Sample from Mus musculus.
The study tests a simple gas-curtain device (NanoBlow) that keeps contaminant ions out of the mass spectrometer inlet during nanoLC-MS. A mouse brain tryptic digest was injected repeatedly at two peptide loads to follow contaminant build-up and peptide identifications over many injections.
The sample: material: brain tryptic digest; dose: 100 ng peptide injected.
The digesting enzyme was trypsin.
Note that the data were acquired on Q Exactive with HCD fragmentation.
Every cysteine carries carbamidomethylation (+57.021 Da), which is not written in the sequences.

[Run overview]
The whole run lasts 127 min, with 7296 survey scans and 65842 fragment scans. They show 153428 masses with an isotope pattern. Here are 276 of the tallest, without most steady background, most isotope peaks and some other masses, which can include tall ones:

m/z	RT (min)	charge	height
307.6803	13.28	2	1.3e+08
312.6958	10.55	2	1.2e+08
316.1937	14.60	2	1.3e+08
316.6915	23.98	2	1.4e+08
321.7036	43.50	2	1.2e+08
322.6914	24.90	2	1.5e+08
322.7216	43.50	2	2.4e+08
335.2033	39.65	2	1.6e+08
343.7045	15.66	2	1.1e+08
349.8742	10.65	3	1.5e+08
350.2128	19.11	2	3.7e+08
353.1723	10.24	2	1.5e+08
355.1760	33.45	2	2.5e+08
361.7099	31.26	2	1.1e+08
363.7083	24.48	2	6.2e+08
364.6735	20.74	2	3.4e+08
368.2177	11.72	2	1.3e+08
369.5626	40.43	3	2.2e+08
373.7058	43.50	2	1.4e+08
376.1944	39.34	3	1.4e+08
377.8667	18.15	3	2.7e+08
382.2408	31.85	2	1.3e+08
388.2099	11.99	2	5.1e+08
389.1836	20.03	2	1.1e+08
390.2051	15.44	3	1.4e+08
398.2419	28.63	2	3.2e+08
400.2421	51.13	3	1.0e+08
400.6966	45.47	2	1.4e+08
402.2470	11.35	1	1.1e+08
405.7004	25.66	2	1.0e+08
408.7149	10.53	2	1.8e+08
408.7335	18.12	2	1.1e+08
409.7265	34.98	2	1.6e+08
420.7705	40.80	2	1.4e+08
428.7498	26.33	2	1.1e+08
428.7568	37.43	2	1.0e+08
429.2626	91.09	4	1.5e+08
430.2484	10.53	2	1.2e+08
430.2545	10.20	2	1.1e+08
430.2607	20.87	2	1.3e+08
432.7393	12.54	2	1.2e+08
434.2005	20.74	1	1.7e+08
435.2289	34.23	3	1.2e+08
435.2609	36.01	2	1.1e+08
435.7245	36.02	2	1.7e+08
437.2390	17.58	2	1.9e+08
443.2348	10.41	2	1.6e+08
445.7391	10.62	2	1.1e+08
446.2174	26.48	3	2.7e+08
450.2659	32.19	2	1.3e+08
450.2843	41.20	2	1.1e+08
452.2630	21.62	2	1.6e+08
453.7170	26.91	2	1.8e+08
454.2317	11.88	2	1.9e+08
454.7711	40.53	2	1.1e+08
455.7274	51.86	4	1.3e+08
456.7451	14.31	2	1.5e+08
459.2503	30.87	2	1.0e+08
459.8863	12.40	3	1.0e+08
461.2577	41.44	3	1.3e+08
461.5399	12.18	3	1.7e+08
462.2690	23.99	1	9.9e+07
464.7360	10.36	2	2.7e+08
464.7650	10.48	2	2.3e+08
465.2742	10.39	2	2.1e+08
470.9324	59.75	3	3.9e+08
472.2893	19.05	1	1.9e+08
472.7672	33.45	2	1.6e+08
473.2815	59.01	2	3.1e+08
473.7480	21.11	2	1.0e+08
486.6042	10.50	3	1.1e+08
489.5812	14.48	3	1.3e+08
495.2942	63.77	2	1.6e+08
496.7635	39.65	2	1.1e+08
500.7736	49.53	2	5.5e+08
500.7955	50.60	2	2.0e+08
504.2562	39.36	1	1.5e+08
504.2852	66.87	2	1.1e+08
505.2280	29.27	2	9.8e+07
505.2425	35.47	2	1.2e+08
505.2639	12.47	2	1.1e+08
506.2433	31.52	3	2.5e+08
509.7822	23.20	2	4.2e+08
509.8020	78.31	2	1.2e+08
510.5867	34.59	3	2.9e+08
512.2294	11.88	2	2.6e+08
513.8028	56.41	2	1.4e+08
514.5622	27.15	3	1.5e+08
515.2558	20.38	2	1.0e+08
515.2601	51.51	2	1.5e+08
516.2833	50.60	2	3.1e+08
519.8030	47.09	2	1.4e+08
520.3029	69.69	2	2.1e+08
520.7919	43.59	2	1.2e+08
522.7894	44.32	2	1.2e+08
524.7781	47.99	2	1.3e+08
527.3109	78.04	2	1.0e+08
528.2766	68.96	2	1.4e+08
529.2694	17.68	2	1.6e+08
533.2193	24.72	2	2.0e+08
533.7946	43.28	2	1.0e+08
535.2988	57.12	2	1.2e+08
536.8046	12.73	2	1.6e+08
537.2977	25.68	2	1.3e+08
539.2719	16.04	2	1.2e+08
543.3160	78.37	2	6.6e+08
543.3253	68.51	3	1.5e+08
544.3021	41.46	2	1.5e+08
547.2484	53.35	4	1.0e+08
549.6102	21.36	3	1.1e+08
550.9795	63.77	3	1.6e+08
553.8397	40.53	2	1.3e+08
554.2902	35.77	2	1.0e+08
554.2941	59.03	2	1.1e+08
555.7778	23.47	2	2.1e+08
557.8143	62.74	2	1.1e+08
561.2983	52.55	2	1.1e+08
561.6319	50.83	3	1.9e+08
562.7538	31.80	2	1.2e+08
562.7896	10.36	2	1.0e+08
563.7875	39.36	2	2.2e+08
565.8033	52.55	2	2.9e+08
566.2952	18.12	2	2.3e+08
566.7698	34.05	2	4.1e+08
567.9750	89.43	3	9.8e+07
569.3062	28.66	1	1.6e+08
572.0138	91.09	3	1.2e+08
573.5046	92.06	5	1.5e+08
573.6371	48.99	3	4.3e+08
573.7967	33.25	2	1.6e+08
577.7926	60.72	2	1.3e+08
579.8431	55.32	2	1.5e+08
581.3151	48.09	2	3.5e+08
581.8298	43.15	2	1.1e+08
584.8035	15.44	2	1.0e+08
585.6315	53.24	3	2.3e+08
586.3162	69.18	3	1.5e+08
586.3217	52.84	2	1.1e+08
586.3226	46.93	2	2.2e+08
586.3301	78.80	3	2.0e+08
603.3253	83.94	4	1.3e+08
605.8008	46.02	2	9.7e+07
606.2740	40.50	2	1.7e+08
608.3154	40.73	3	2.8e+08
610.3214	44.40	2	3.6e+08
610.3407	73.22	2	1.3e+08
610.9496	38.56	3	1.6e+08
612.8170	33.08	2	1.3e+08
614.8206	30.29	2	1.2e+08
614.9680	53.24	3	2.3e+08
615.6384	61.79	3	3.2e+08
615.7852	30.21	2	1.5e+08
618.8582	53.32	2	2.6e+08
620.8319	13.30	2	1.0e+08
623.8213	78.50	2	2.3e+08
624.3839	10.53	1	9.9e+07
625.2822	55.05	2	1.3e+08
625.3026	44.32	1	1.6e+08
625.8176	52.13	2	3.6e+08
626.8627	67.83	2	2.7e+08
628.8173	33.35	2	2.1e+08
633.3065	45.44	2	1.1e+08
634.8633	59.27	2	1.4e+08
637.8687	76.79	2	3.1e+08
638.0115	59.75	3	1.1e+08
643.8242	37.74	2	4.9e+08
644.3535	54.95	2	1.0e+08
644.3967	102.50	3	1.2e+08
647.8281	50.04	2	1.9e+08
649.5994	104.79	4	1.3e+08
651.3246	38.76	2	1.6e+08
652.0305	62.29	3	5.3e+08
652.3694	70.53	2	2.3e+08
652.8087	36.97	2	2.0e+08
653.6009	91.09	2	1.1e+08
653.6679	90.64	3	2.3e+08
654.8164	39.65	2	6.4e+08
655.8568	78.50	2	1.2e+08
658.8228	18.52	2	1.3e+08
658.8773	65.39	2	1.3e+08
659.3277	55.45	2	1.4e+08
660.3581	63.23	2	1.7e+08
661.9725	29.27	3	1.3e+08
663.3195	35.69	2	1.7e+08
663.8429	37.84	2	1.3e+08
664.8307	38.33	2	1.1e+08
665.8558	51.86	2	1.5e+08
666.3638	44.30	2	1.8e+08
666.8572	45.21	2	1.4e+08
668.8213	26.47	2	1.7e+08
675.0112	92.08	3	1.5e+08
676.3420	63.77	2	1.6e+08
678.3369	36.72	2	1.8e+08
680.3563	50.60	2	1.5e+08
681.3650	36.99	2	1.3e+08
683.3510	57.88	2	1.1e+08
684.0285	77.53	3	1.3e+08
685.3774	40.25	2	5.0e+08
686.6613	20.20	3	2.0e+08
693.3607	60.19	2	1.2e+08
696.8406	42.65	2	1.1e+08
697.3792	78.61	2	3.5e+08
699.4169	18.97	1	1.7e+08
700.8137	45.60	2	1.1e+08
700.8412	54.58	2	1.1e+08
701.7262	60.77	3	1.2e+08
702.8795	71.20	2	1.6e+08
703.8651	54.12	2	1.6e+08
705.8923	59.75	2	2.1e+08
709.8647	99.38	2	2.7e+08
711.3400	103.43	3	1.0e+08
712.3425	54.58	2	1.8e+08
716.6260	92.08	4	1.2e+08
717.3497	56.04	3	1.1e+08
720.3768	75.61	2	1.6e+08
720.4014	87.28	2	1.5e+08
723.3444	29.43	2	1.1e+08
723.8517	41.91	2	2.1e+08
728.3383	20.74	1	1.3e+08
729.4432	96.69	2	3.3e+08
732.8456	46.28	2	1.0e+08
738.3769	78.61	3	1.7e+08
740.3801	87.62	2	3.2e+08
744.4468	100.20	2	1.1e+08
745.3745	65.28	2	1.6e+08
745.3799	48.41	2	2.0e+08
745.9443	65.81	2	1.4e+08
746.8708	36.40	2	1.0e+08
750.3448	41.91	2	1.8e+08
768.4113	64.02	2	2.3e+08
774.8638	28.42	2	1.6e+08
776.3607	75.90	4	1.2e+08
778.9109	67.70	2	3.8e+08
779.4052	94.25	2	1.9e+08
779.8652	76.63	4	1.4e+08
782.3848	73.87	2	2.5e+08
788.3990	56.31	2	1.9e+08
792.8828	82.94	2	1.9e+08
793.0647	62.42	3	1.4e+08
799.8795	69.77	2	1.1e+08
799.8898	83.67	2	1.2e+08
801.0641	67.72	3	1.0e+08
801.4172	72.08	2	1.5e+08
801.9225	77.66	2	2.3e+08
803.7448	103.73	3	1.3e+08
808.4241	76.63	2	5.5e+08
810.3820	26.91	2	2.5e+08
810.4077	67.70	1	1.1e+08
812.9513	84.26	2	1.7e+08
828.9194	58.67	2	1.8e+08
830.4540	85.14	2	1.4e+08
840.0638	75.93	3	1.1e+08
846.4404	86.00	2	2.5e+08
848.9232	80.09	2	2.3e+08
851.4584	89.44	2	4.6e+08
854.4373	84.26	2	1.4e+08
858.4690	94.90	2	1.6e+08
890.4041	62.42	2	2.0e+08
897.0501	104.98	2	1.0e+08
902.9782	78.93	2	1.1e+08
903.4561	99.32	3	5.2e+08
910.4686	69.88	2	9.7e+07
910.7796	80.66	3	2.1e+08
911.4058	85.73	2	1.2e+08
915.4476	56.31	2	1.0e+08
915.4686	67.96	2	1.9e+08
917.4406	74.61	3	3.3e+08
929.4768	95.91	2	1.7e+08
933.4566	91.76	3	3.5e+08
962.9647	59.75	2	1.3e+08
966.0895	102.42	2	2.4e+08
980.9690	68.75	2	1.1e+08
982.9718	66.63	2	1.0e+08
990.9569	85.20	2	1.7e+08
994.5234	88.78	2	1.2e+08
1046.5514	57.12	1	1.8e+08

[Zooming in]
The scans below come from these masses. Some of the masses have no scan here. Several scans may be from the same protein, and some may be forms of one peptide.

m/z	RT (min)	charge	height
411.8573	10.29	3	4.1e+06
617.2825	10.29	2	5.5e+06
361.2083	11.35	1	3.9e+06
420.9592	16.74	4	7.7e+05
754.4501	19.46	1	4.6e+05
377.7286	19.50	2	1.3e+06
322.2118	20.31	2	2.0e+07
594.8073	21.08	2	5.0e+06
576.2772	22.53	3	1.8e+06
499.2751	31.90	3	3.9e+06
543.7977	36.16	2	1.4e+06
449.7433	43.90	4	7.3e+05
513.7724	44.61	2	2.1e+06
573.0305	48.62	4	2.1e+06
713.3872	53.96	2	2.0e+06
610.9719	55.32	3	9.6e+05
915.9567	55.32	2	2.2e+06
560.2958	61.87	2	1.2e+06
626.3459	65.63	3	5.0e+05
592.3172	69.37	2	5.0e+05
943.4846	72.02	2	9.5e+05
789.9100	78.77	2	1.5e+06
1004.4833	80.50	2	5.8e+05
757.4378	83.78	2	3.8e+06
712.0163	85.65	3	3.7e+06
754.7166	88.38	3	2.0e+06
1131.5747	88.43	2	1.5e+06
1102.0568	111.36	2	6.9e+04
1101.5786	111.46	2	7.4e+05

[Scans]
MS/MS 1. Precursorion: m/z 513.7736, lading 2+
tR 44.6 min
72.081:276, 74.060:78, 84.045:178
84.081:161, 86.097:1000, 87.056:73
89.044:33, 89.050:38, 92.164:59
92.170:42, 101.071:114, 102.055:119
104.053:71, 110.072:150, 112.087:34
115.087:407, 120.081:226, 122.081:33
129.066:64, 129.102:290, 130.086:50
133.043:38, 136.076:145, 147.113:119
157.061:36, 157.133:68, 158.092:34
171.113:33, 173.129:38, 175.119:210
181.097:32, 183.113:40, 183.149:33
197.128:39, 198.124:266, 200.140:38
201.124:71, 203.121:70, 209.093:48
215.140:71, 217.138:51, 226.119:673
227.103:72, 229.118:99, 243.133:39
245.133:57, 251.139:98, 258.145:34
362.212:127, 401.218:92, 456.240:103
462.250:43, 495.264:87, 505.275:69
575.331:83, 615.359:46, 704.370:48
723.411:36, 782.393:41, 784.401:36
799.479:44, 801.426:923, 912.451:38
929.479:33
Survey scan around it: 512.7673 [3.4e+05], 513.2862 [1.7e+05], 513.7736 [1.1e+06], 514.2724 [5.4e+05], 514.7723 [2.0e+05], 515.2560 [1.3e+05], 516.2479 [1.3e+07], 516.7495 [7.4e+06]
Ranking:
- PQPEITWR (99%)
From: Neural cell adhesion molecule L1 (L1cam, Q6PGJ3)
Interpreted peaks: y1 (175.119), y3 (462.250), y4 (575.331), y5 (704.370), y6 (801.426), y6^2 (401.218), y7 (929.479), b2 (226.119), y1-17 (158.092), y6-17 (784.401), y7-17 (912.451), y7-18^2 (456.240), b2-17 (209.093), a2 (198.124), internal IT-18 (197.128), internal IT (215.140), internal PE (227.103), internal EI (243.133), Imm-T (74.060), Imm-E-18 (84.045), Imm-L/I (86.097), Imm-Q (101.071), Imm-E (102.055), Imm-R-17 (112.087)

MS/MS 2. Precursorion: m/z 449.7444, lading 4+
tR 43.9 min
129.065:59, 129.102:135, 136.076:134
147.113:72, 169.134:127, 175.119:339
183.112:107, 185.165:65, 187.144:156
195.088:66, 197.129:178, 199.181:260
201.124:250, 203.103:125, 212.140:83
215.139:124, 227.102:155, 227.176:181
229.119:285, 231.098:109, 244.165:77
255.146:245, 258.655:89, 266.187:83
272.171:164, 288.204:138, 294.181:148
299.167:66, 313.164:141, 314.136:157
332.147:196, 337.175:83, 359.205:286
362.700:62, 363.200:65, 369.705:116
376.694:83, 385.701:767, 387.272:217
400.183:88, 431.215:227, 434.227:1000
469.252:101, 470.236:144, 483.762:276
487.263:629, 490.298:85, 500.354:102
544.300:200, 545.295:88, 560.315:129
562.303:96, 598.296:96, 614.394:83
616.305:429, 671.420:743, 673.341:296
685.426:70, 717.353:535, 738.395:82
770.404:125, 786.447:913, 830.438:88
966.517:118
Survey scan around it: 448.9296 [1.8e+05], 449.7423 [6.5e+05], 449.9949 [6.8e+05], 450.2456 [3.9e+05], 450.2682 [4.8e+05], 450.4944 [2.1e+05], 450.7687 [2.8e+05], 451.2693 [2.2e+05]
Ranking:
- GHHVLEPPVITEQSPR (99%)
From: Neural cell adhesion molecule L1 (L1cam, Q6PGJ3)
Interpreted peaks: y1 (175.119), y2 (272.171), y3 (359.205), y4 (487.263), y5 (616.305), y6 (717.353), y7 (830.438), b2 (195.088), b3 (332.147), b4 (431.215), b5 (544.300), b6 (673.341), b6^2 (337.175), b7^2 (385.701), b8^2 (434.227), b9 (966.517), b9^2 (483.762), y2-17 (255.146), y4-18 (469.252), y4-17 (470.236), y5-18 (598.296), b3-18 (314.136), b7-18^2 (376.694), internal PV-28 (169.134), internal IT-28 (187.144), internal PV (197.129), internal TE-28 (203.103), internal IT (215.139), internal EP (227.102), internal TE (231.098), internal PPV (294.181)

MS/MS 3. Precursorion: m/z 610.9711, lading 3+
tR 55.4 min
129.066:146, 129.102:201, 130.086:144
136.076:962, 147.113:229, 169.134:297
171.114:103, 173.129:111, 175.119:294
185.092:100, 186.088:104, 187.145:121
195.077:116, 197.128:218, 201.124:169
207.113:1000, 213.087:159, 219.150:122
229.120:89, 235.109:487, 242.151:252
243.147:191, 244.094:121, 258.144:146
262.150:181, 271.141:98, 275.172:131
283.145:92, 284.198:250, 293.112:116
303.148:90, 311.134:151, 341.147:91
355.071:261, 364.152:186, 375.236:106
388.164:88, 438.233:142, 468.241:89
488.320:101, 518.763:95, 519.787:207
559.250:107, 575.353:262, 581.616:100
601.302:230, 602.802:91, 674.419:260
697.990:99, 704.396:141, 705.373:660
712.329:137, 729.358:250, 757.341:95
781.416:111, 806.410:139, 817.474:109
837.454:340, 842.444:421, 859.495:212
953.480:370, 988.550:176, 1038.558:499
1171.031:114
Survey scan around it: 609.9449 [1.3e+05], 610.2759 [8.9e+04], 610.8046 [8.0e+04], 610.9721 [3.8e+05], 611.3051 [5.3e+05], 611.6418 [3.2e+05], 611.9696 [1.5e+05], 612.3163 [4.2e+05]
Ranking:
- AYEAQTEPVLQYYQK (99%)
From: GTP:AMP phosphotransferase AK3, mitochondrial (Ak3, Q9WTP7)
Interpreted peaks: y1 (147.113), y2 (275.172), y3 (438.233), y4 (601.302), y5 (729.358), y6 (842.444), y8 (1038.558), y8^2 (519.787), b2 (235.109), b3 (364.152), y1-18 (129.102), y1-17 (130.086), y2-17 (258.144), y5-17 (712.329), a2 (207.113), Imm-Y (136.076)

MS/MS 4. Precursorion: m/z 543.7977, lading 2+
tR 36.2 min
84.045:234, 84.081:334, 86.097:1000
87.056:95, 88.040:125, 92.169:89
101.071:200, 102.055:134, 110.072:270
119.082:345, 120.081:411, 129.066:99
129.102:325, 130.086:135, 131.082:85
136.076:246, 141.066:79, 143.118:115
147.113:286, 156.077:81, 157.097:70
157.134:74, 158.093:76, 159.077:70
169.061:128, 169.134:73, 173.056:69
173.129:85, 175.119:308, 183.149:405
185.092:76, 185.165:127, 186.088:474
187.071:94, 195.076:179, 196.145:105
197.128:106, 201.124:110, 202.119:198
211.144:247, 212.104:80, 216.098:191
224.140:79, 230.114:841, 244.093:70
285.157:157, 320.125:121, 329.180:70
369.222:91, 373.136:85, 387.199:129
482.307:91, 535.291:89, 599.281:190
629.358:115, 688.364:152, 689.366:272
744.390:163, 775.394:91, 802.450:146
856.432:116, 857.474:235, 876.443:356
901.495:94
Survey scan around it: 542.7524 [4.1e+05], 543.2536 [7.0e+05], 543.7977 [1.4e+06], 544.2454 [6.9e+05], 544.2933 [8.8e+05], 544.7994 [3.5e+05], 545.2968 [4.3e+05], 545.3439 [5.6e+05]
Ranking:
- TQIDSPLNAK (90%)
From: Vascular cell adhesion protein 1 (Vcam1, P29533)
Interpreted peaks: y1 (147.113), y6 (629.358), y7 (744.390), y8 (857.474), b2 (230.114), y1-18 (129.102), y1-17 (130.086), y2-17 (201.124), b2-18 (212.104), a2 (202.119), Imm-Q-17 (84.045), Imm-K-17 (84.081), Imm-L/I (86.097), Imm-N (87.056), Imm-D (88.040), Imm-Q (101.071)

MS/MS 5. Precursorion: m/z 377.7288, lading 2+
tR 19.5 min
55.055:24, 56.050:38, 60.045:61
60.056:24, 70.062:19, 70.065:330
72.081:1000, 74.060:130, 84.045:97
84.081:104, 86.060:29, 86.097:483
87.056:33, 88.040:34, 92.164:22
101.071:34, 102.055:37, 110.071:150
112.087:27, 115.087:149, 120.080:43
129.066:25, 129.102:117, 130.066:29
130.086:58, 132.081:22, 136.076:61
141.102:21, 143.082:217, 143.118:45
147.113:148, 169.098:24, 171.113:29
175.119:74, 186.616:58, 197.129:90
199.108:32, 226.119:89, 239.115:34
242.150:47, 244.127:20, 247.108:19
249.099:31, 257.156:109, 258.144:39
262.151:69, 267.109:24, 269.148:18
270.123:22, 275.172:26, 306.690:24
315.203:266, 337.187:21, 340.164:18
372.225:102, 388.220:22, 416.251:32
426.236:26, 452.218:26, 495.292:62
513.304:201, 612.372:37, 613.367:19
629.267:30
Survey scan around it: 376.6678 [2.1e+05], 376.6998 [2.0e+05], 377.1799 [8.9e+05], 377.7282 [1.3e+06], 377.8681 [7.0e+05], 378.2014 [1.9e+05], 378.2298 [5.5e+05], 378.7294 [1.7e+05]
Ranking:
- AAVPTPAK (99%)
From: Nucleolin (Ncl, P09405)
Interpreted peaks: y1 (147.113), y3 (315.203), y4 (416.251), y5 (513.304), y5^2 (257.156), y6 (612.372), y6^2 (306.690), b2 (143.082), b3 (242.150), y1-18 (129.102), y1-17 (130.086), y5-18 (495.292), a2 (115.087), internal PA-28 (141.102), internal AV-28 (143.118), internal PA (169.098), internal AV (171.113), internal VP (197.129), internal PT (199.108), Imm-P (70.065), Imm-V (72.081), Imm-T (74.060), Imm-K-17 (84.081)

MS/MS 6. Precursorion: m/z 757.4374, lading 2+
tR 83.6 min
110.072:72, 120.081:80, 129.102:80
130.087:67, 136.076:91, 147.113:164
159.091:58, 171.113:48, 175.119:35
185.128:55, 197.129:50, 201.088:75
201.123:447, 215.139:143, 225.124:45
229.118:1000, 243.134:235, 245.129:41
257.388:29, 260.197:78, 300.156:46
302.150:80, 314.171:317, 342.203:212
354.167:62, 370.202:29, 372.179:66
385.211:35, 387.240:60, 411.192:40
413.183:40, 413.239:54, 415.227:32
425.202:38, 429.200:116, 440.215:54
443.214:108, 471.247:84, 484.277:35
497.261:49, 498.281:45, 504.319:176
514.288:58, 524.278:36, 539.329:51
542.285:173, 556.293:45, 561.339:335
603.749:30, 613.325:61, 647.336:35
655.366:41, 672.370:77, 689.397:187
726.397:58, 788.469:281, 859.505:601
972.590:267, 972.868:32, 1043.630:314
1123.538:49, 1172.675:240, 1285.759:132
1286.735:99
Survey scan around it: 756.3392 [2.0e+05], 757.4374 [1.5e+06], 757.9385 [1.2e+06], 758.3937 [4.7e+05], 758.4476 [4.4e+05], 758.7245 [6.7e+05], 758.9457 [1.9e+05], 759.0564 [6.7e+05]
Ranking:
- VEIEAIAVQGPFIK (99%)
From: 2-iminobutanoate/2-iminopropanoate deaminase (Rida, P52760)
Interpreted peaks: y1 (147.113), y2 (260.197), y4 (504.319), y5 (561.339), y6 (689.397), y7 (788.469), y8 (859.505), y9 (972.590), y10 (1043.630), y11 (1172.675), y12 (1285.759), b2 (229.118), b3 (342.203), b4 (471.247), b5 (542.285), b6 (655.366), b7 (726.397), y1-18 (129.102), y1-17 (130.087), y6-17 (672.370), b5-18 (524.278), a2 (201.123), a5 (514.288), internal AV (171.113), internal AI (185.128), internal EA (201.088), internal EI-28 (215.139), internal EI-18 (225.124), internal EI (243.134), internal PF (245.129), internal GPF (302.150), internal IEA (314.171), internal EIE-18 (354.167), internal EIE (372.179), internal EAIA (385.211), internal EIEA (443.214), Imm-F (120.081)

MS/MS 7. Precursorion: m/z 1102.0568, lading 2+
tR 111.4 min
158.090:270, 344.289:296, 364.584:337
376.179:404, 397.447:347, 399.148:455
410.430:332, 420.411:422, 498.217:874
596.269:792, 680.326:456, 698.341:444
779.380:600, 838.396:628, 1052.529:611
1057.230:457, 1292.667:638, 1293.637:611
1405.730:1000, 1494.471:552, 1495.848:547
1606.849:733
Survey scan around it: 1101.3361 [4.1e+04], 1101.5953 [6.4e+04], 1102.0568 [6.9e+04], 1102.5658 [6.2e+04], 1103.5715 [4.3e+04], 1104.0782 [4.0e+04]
Ranking:
- VPEGDVTVILN(deam)NLLEGYDNK (40%)
- VPEGDVTVILNN(deam)LLEGYDNK (35%)
- something unlisted (25%)
From: Gamma-aminobutyric acid receptor subunit gamma-2 (Gabrg2, P22723), if the peptide is right
Interpreted peaks (first sequence): y3 (376.179), y5 (596.269), y7 (838.396), y11 (1293.637), y14 (1606.849), y19^2 (1052.529), b5 (498.217), b7 (698.341), b7-18 (680.326), b8-18 (779.380)

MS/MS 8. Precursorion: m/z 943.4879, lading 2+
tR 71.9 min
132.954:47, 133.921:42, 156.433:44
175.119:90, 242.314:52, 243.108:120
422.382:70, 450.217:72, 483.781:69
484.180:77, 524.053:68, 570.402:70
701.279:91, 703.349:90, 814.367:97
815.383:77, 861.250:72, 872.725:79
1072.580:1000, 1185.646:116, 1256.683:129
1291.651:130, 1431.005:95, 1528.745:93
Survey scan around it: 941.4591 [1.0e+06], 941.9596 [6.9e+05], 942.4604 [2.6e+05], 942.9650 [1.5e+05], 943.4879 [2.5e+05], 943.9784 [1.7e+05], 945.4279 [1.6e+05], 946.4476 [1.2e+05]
Ranking:
- NQDSGQAIPLVVESCIR (90%)
From: a variant or close relative of SLIT-ROBO Rho GTPase-activating protein 3 (Srgap3, Q812A2)
Interpreted peaks: y1 (175.119), y9 (1072.580), b2 (243.108), b7 (701.279), b8 (814.367), b5-18 (484.180)

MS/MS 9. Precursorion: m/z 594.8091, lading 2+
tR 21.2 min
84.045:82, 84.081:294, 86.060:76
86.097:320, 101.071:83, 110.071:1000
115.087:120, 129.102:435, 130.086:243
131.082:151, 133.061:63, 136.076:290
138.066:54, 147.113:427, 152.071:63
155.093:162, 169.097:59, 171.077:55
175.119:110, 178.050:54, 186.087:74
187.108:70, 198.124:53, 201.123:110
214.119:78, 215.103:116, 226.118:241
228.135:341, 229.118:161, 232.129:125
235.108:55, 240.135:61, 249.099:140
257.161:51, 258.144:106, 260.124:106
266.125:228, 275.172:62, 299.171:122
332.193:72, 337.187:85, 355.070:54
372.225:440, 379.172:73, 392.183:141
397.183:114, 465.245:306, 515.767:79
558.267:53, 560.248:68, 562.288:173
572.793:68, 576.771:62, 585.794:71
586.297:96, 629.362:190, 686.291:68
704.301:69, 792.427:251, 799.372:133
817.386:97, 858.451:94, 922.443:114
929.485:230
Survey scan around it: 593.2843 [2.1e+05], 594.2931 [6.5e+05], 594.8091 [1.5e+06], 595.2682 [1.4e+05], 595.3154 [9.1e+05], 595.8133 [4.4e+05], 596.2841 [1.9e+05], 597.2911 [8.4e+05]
Ranking:
- KGFDGTPGGPGAK (90%)
From: Collagen alpha-3(IV) chain (Col4a3, Q9QZS0)
Interpreted peaks: y1 (147.113), y3 (275.172), y4 (372.225), b9 (817.386), y1-18 (129.102), y1-17 (130.086), y2-17 (201.123), y3-18 (257.161), y3-17 (258.144), b2-17 (169.097), b9-18 (799.372), precursor-18^2 (585.794), precursor-17^2 (586.297), Imm-K-17 (84.081)

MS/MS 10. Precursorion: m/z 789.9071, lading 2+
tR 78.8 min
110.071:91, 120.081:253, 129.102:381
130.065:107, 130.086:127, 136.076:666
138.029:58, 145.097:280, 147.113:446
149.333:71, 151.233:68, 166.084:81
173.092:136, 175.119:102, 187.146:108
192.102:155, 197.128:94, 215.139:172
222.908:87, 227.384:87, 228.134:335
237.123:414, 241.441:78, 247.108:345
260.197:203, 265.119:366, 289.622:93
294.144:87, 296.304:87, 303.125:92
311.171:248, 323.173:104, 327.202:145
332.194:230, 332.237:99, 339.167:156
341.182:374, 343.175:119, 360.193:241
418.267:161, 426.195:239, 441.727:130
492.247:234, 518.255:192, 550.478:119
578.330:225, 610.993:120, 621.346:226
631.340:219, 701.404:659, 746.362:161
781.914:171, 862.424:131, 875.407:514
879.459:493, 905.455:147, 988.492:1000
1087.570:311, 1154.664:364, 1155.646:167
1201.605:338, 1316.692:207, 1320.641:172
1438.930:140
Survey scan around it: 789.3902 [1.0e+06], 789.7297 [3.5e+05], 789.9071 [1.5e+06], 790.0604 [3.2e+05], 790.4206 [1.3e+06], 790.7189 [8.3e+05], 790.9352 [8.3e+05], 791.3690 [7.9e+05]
Ranking:
- YTLNVLEDLGEGQK (99%)
From: Plastin-3 (Pls3, Q99K51)
Interpreted peaks: y1 (147.113), y3 (332.194), y5 (518.255), y6 (631.340), y7 (746.362), y8 (875.407), y9 (988.492), y10 (1087.570), y11 (1201.605), b2 (265.119), b4 (492.247), y1-18 (129.102), y1-17 (130.086), b2-18 (247.108), b3-18 (360.193), a2 (237.123), internal TL-18 (197.128), internal TL (215.139), internal LN (228.134), internal LNV (327.202), Imm-Y (136.076)

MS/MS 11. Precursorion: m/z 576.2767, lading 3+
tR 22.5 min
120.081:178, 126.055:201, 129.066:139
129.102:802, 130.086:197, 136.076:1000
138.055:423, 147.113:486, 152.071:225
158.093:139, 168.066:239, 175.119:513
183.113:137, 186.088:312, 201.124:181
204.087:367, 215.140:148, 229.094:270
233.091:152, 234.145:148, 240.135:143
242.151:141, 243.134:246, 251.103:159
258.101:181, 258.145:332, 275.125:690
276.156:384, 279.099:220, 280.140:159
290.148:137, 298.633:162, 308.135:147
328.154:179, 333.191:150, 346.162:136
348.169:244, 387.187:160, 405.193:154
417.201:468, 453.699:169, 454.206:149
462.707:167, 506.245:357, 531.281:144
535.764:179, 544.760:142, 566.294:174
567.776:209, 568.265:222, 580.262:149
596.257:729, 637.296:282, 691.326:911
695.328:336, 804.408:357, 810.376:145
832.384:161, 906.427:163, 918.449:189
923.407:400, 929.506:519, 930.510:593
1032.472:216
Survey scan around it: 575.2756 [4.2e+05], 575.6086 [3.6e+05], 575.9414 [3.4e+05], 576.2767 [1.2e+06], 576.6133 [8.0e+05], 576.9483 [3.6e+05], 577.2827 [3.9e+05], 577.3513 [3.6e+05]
Ranking: unidentified

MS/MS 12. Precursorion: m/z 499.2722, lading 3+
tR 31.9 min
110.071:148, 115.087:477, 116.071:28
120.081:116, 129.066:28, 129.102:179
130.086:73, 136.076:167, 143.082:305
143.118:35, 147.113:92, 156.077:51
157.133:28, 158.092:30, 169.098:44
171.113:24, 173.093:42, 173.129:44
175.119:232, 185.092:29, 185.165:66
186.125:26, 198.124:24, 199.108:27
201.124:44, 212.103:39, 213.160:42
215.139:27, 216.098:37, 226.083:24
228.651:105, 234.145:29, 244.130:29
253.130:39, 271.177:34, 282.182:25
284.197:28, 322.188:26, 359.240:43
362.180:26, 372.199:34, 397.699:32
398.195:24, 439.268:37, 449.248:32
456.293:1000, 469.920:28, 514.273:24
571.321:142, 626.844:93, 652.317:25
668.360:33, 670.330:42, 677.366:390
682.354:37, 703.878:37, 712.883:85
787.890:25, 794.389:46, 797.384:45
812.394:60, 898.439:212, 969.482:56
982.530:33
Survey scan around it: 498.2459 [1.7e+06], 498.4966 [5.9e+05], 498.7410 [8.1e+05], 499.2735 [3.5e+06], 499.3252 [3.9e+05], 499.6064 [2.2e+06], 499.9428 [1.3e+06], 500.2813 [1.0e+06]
Ranking:
- AATNRPNSIDPALR (99%)
From: Transitional endoplasmic reticulum ATPase (Vcp, Q01853)
Interpreted peaks: y1 (175.119), y3 (359.240), y4 (456.293), y4^2 (228.651), y5 (571.321), y9 (982.530), y11^2 (626.844), y12^2 (677.366), y13^2 (712.883), b2 (143.082), b3 (244.130), b5 (514.273), b8 (812.394), y1-17 (158.092), y2-17 (271.177), y4-17 (439.268), y12-18^2 (668.360), y13-18^2 (703.878), b8-18 (794.389), b8-18^2 (397.699), b8-17^2 (398.195), a2 (115.087), internal PA (169.098), internal AT (173.093), internal SI-28 (173.129), internal SI (201.124), internal PN (212.103), internal TN (216.098), internal PAL (282.182), internal TNR (372.199)

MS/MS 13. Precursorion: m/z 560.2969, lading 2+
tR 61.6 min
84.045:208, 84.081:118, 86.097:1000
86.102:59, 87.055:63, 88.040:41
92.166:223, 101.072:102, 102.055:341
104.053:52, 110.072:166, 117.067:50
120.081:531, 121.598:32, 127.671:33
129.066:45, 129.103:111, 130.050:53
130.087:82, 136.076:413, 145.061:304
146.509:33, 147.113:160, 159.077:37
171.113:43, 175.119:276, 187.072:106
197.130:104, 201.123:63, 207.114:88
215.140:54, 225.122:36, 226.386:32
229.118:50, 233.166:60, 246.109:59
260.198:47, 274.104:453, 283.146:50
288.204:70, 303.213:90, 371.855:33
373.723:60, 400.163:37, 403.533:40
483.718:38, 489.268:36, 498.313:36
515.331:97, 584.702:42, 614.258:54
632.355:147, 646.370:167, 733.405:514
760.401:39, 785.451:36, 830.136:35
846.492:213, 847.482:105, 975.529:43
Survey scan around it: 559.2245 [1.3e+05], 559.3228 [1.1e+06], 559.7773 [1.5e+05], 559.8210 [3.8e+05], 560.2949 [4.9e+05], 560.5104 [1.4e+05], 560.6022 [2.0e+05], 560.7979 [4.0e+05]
Ranking:
- SGELSMNLLR (99%)
From: SLIT-ROBO Rho GTPase-activating protein 3 (Srgap3, Q812A2)
Interpreted peaks: y1 (175.119), y2 (288.204), y4 (515.331), y5 (646.370), y6 (733.405), y7 (846.492), y8 (975.529), b2 (145.061), b3 (274.104), a2 (117.067), a3 (246.109), internal GE-28 (159.077), internal GE (187.072), internal LS (201.123), Imm-E-18 (84.045), Imm-L/I (86.097), Imm-N (87.055), Imm-E (102.055), Imm-M (104.053)

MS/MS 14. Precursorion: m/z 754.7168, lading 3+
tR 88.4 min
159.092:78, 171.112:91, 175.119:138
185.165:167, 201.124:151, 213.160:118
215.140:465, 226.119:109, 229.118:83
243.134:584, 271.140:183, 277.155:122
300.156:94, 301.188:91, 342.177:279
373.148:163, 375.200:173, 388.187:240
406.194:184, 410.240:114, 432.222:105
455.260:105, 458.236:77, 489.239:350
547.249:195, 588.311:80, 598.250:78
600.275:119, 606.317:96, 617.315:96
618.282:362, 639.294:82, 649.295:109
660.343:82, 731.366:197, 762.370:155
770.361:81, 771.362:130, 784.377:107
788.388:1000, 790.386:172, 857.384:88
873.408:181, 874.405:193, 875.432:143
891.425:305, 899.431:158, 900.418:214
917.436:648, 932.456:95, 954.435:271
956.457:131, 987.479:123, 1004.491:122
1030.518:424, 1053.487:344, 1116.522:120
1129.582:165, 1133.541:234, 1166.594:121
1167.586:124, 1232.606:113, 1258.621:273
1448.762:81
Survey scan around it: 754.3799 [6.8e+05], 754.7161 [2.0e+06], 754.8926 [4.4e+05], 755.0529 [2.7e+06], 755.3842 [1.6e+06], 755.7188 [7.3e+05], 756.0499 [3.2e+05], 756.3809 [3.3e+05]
Ranking:
- ELYLSNNGIEVIEGLENNNK (99%)
From: Protein phosphatase 1 regulatory subunit 7 (Ppp1r7, Q3UM45)
Interpreted peaks: y3 (375.200), y4 (489.239), y5 (618.282), y6 (731.366), y7 (788.388), y8 (917.436), y9 (1030.518), y10 (1129.582), y11 (1258.621), b2 (243.134), b3 (406.194), b5 (606.317), b8 (891.425), b9 (1004.491), b10 (1133.541), b11 (1232.606), y5-18 (600.275), y7-17 (771.362), y8-18 (899.431), y8-17 (900.418), b3-18 (388.187), b5-18 (588.311), b8-18 (873.408), b8-17 (874.405), b9-17 (987.479), b10-17 (1116.522), a2 (215.140), internal GI (171.112), internal VI-28 (185.165), internal LS (201.124), internal VI (213.160), internal EV (229.118), internal LY (277.155), internal GIE (300.156), internal SNNG (373.148)

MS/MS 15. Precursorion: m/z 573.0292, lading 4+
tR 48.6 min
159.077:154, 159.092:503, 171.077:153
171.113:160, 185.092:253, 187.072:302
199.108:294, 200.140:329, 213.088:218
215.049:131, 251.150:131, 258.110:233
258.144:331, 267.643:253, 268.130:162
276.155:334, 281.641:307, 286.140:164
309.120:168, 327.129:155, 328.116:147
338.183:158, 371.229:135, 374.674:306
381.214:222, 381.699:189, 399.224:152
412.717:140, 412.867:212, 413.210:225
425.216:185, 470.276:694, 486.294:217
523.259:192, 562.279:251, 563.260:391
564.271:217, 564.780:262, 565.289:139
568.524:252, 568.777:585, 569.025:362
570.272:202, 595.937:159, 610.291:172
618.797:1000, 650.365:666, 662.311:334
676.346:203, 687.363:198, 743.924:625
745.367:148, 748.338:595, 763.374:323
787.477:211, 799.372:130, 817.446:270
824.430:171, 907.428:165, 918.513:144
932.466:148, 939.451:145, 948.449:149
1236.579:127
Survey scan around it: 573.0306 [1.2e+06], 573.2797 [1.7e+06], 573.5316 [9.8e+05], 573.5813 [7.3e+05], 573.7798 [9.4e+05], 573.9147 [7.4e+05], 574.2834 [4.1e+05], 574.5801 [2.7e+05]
Ranking:
- QSQVHLSWSPAEDHNSPIEK (90%)
From: Neural cell adhesion molecule L1 (L1cam, Q6PGJ3)
Interpreted peaks: y2 (276.155), y4 (486.294), y6 (687.363), y7 (824.430), y7^2 (412.717), y8 (939.451), y10^2 (570.272), y11 (1236.579), y11^2 (618.797), y11^3 (412.867), y12^2 (662.311), y2-18 (258.144), y3-18 (371.229), y11-17^2 (610.291), b3-17 (327.129), b4-18 (425.216), b5-18 (562.279), b5-17 (563.260), b5-18^2 (281.641), b6-17 (676.346), b6-18^2 (338.183), b7-17 (763.374), b7-18^2 (381.699), precursor-18^4 (568.524), precursor-17^4 (568.777), internal SP (185.092), internal HL (251.150), Imm-W (159.092), precursor-17^4 13C (569.025)

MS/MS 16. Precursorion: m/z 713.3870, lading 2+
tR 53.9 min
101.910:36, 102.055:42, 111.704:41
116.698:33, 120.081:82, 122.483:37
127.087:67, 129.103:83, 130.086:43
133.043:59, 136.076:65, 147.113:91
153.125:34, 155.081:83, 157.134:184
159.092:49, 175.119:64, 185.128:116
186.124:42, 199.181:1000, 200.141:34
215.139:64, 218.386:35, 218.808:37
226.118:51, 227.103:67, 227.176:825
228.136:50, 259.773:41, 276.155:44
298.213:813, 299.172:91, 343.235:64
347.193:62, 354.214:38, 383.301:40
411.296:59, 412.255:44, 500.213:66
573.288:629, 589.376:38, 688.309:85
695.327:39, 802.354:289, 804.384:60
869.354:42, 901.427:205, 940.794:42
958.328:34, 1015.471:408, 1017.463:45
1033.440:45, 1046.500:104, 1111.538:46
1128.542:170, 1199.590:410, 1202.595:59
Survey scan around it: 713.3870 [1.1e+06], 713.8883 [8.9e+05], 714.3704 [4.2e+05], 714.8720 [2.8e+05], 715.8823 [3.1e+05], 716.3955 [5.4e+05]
Ranking:
- IIAINVNDPEAEK (99%)
From: Inorganic pyrophosphatase 2, mitochondrial (Ppa2, Q91VM9)
Interpreted peaks: y1 (147.113), y2 (276.155), y3 (347.193), y5 (573.288), y6 (688.309), y7 (802.354), y8 (901.427), y9 (1015.471), y11 (1199.590), b2 (227.176), b3 (298.213), b4 (411.296), y1-18 (129.103), y1-17 (130.086), a2 (199.181), a4 (383.301), internal IA-28 (157.134), internal IA (185.128), internal IN-28 (200.141), internal PE (227.103), internal IN (228.136), internal AIN (299.172), internal IAIN (412.255), Imm-E (102.055)

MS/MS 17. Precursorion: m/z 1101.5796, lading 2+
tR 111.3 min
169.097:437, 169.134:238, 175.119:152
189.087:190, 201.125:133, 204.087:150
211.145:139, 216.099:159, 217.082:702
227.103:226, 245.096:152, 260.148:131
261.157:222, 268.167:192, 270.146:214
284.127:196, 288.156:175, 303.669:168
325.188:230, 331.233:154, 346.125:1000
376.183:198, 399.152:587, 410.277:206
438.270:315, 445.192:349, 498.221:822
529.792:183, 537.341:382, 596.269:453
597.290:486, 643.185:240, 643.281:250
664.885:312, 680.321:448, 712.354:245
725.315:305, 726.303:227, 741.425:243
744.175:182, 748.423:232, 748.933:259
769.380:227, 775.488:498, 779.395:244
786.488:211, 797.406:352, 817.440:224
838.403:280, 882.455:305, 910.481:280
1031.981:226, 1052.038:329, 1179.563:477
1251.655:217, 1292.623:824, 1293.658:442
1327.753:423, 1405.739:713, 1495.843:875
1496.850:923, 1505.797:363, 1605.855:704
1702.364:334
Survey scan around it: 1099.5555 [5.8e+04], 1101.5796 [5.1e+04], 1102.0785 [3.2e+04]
Ranking:
- VPEGDVTVILNNLLEGYDNK (99%)
From: Gamma-aminobutyric acid receptor subunit gamma-2 (Gabrg2, P22723)
Interpreted peaks: y2 (261.157), y3 (376.183), y5 (596.269), y6 (725.315), y7 (838.403), y10 (1179.563), y12 (1405.739), y14 (1605.855), y19^2 (1052.038), b5 (498.221), b6 (597.290), b8 (797.406), b9 (910.481), b12 (1251.655), b7-18 (680.321), b8-18 (779.395), a2 (169.134), internal PEG (284.127), internal PEGD (399.152)

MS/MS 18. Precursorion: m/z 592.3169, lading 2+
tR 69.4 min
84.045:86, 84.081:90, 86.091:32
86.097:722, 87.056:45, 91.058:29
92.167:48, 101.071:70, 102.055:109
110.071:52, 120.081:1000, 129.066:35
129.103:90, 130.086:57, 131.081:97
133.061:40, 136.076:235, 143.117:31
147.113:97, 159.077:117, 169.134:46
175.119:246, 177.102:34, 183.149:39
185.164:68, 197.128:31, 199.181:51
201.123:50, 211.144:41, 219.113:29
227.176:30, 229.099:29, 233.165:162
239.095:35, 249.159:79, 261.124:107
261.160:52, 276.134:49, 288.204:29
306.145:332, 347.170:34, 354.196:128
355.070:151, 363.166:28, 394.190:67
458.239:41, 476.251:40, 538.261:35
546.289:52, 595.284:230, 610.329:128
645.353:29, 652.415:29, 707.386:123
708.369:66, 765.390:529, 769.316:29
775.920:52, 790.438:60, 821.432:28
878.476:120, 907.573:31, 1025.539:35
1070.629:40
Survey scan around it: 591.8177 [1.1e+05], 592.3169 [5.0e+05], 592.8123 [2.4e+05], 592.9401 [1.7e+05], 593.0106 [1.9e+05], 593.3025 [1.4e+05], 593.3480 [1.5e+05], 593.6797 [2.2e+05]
Ranking:
- SAFIGIGFTDR (99%)
From: Adaptin ear-binding coat-associated protein 1 (Necap1, Q9CR95)
Interpreted peaks: y1 (175.119), y4 (538.261), y5 (595.284), y6 (708.369), y7 (765.390), y8 (878.476), y9 (1025.539), b2 (159.077), b3 (306.145), b5 (476.251), b5-18 (458.239), a2 (131.081), internal AF (219.113), internal FI-28 (233.165), internal FI (261.160), Imm-L/I (86.097), Imm-F (120.081)

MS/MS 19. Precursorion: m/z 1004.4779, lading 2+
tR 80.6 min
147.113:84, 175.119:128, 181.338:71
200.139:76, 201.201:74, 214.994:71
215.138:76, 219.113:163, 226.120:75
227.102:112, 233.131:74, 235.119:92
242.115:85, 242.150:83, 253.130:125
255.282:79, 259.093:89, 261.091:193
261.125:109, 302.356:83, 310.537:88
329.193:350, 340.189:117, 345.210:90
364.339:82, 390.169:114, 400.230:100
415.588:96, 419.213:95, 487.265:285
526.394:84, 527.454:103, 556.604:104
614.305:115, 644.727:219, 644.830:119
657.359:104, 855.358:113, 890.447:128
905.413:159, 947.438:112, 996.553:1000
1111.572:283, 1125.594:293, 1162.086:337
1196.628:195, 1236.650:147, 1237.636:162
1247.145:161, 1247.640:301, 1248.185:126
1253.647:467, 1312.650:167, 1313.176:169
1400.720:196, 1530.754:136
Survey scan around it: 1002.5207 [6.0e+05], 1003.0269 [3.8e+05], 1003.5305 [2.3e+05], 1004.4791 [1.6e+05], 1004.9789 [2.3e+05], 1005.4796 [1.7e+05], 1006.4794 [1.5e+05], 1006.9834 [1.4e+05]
Ranking:
- AFMEEFGAEPELAVSAPGR (99%)
From: Galactokinase (Galk1, Q9R0N0)
Interpreted peaks: y1 (175.119), y3 (329.193), y4 (400.230), y5 (487.265), y7 (657.359), y10 (996.553), y11 (1125.594), y12 (1196.628), y13 (1253.647), y14 (1400.720), b2 (219.113), internal APG (226.120), internal PEL (340.189)

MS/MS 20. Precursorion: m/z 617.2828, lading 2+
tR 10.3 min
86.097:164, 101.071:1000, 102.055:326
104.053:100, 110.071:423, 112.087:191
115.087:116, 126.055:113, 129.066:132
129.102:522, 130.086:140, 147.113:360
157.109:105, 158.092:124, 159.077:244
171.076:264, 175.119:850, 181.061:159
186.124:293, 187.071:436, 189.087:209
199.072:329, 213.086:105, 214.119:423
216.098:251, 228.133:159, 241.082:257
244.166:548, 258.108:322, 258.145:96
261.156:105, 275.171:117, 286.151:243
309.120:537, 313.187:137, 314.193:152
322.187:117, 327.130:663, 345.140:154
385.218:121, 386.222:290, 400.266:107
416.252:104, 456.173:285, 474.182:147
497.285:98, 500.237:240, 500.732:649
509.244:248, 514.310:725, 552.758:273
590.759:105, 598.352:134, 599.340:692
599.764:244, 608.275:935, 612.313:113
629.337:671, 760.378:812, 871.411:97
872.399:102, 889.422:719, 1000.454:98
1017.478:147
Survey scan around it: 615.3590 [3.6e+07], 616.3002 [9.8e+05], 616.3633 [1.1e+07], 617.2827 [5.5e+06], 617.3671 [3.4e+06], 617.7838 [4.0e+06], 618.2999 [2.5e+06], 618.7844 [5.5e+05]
Ranking:
- ESQEMDNRPK (99%)
From: Adaptin ear-binding coat-associated protein 1 (Necap1, Q9CR95)
Interpreted peaks: y1 (147.113), y2 (244.166), y3 (400.266), y4 (514.310), y5 (629.337), y6 (760.378), y7 (889.422), y8 (1017.478), y8^2 (509.244), y9^2 (552.758), b3 (345.140), b4 (474.182), y1-18 (129.102), y1-17 (130.086), y4-17 (497.285), y5-17 (612.313), y7-18 (871.411), y7-17 (872.399), y8-17 (1000.454), y8-18^2 (500.237), y8-17^2 (500.732), b2-18 (199.072), b3-18 (327.130), b4-18 (456.173), a1 (102.055), a2 (189.087), precursor-18^2 (608.275), internal SQ (216.098), internal QE (258.108), Imm-Q (101.071), Imm-M (104.053), Imm-R-17 (112.087)

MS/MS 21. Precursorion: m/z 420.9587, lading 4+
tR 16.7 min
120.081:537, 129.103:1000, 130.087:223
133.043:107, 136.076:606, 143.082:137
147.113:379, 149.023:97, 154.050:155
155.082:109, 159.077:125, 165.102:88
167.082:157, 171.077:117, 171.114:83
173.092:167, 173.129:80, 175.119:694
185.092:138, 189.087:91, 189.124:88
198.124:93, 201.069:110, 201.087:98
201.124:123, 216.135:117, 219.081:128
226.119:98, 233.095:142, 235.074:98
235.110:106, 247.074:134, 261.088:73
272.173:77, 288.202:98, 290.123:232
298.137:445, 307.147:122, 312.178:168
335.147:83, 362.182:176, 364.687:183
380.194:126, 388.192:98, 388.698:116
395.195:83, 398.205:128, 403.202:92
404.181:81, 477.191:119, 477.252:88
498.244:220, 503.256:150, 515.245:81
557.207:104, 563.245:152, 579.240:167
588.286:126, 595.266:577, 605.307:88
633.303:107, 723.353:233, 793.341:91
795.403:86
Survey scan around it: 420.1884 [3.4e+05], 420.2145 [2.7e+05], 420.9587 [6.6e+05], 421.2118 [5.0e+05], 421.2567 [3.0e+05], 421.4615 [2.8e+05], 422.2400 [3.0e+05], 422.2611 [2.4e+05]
Ranking:
- SKAEELHYPQGEHR (99%)
From: Reticulocalbin-2 (Rcn2, Q8BP92)
Interpreted peaks: y1 (175.119), y2 (312.178), y4 (498.244), y6 (723.353), y6^2 (362.182), y10^2 (633.303), b2 (216.135), b7 (795.403), b7^2 (398.205), b10^3 (395.195), b2-18 (198.124), internal ELH (380.194), Imm-Y (136.076)

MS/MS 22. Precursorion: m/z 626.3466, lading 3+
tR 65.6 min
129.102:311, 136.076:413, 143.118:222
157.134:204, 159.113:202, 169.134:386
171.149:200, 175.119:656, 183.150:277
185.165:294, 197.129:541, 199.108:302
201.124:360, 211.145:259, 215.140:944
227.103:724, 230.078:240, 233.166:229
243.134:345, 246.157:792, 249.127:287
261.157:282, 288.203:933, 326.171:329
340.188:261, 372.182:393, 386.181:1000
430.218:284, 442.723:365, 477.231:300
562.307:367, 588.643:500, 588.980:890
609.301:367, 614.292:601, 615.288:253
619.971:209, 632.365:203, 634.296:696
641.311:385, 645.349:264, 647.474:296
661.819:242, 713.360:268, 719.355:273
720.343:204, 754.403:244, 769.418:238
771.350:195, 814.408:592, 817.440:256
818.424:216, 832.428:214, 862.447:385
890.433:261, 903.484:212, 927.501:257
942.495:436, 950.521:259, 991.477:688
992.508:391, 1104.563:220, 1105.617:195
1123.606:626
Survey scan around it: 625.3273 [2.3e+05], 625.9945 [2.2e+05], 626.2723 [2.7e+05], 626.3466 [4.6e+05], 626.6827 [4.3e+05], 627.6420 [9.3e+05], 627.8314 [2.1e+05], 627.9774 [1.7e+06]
Ranking:
- LPEVSVEPVLTVHSENK (99%)
From: Pinin (Pnn, O35691)
Interpreted peaks: y2 (261.157), y4 (477.231), y5 (614.292), y6 (713.360), y7 (814.408), y8 (927.501), y10 (1123.606), y10^2 (562.307), y14^2 (769.418), y16^3 (588.643), b2 (211.145), b3 (340.188), b7 (754.403), b9 (950.521), y1-18 (129.102), a2 (183.150), internal PEV (326.171), y16^3 13C (588.980)

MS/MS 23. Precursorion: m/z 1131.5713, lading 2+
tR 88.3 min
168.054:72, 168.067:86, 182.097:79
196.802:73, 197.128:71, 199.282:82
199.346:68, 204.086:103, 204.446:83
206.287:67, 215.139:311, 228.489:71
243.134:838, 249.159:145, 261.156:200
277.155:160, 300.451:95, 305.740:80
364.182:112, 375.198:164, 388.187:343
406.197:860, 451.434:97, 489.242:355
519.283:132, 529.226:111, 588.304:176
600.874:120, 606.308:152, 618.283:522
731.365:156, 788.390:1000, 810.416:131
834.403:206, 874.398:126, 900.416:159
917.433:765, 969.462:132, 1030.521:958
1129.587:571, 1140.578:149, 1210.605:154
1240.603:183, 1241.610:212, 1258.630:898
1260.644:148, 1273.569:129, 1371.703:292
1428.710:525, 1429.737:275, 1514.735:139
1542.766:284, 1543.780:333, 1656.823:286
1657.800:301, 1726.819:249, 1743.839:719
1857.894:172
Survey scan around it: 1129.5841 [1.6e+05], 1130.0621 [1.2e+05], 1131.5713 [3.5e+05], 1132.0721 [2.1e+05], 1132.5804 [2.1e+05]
The same neutral mass as scan 14, at another charge and at about the same time. The peaks in common include scan 14's y4, y5, y6, y7, y8, y9, y10 and y11.
Ranking:
- ELYLSNNGIEVIEGLENNNK (99%)
From: Protein phosphatase 1 regulatory subunit 7 (Ppp1r7, Q3UM45)
Interpreted peaks: y2 (261.156), y3 (375.198), y4 (489.242), y5 (618.283), y6 (731.365), y7 (788.390), y8 (917.433), y9 (1030.521), y10 (1129.587), y11 (1258.630), y12 (1371.703), y13 (1428.710), y14 (1542.766), y15 (1656.823), y16 (1743.839), b2 (243.134), b3 (406.197), b4 (519.283), b5 (606.308), b7 (834.403), y8-17 (900.416), y11-18 (1240.603), y11-17 (1241.610), y16-17 (1726.819), b3-18 (388.187), b5-18 (588.304), b8-17 (874.398), b14-17 (1514.735), a2 (215.139), internal LY-28 (249.159), internal LY (277.155), y14 13C (1543.780)

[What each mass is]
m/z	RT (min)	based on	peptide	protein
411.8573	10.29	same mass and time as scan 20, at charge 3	ESQEMDNRPK	Necap1
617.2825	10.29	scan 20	ESQEMDNRPK	Necap1
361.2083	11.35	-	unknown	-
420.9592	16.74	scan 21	SKAEELHYPQGEHR	Rcn2
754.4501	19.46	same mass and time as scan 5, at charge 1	AAVPTPAK	Ncl
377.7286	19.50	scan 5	AAVPTPAK	Ncl
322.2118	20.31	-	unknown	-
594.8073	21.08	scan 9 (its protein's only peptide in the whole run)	KGFDGTPGGPGAK	Col4a3 (rests on one peptide)
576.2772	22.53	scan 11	unknown	-
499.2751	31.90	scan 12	AATNRPNSIDPALR	Vcp
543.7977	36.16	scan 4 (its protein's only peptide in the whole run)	TQIDSPLNAK	Vcam1 (rests on one peptide)
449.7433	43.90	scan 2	GHHVLEPPVITEQSPR	L1cam
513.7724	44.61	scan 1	PQPEITWR	L1cam
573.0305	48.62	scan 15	QSQVHLSWSPAEDHNSPIEK	L1cam
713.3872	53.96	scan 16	IIAINVNDPEAEK	Ppa2
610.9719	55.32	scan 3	AYEAQTEPVLQYYQK	Ak3
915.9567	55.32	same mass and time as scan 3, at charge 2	AYEAQTEPVLQYYQK	Ak3
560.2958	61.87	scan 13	SGELSMNLLR	Srgap3
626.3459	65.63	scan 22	LPEVSVEPVLTVHSENK	Pnn
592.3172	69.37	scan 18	SAFIGIGFTDR	Necap1
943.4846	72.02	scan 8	NQDSGQAIPLVVESCIR	a variant or close relative of Srgap3
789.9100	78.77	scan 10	YTLNVLEDLGEGQK	Pls3
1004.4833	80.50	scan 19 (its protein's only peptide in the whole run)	AFMEEFGAEPELAVSAPGR	Galk1 (rests on one peptide)
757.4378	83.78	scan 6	VEIEAIAVQGPFIK	Rida
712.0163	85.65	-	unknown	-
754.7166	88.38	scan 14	ELYLSNNGIEVIEGLENNNK	Ppp1r7
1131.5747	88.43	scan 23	ELYLSNNGIEVIEGLENNNK	Ppp1r7
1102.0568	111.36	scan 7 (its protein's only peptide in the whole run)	VPEGDVTVILN(deam)NLLEGYDNK (only a guess)	Gabrg2, if the peptide is right (rests on one peptide)
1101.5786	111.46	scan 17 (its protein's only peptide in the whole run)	VPEGDVTVILNNLLEGYDNK	Gabrg2 (rests on one peptide)

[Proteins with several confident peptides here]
- Scans 1, 2 and 15: 3 peptides of Neural cell adhesion molecule L1 (L1cam, Q6PGJ3). These scans cover residues 28-43, 359-366 and 627-646 of its 1259 residues.
- Scans 8 and 13: 2 peptides of SLIT-ROBO Rho GTPase-activating protein 3 (Srgap3, Q812A2) or of its close relatives.
- Scans 18 and 20: 2 peptides of Adaptin ear-binding coat-associated protein 1 (Necap1, Q9CR95). These scans cover residues 103-113 and 139-148 of its 275 residues.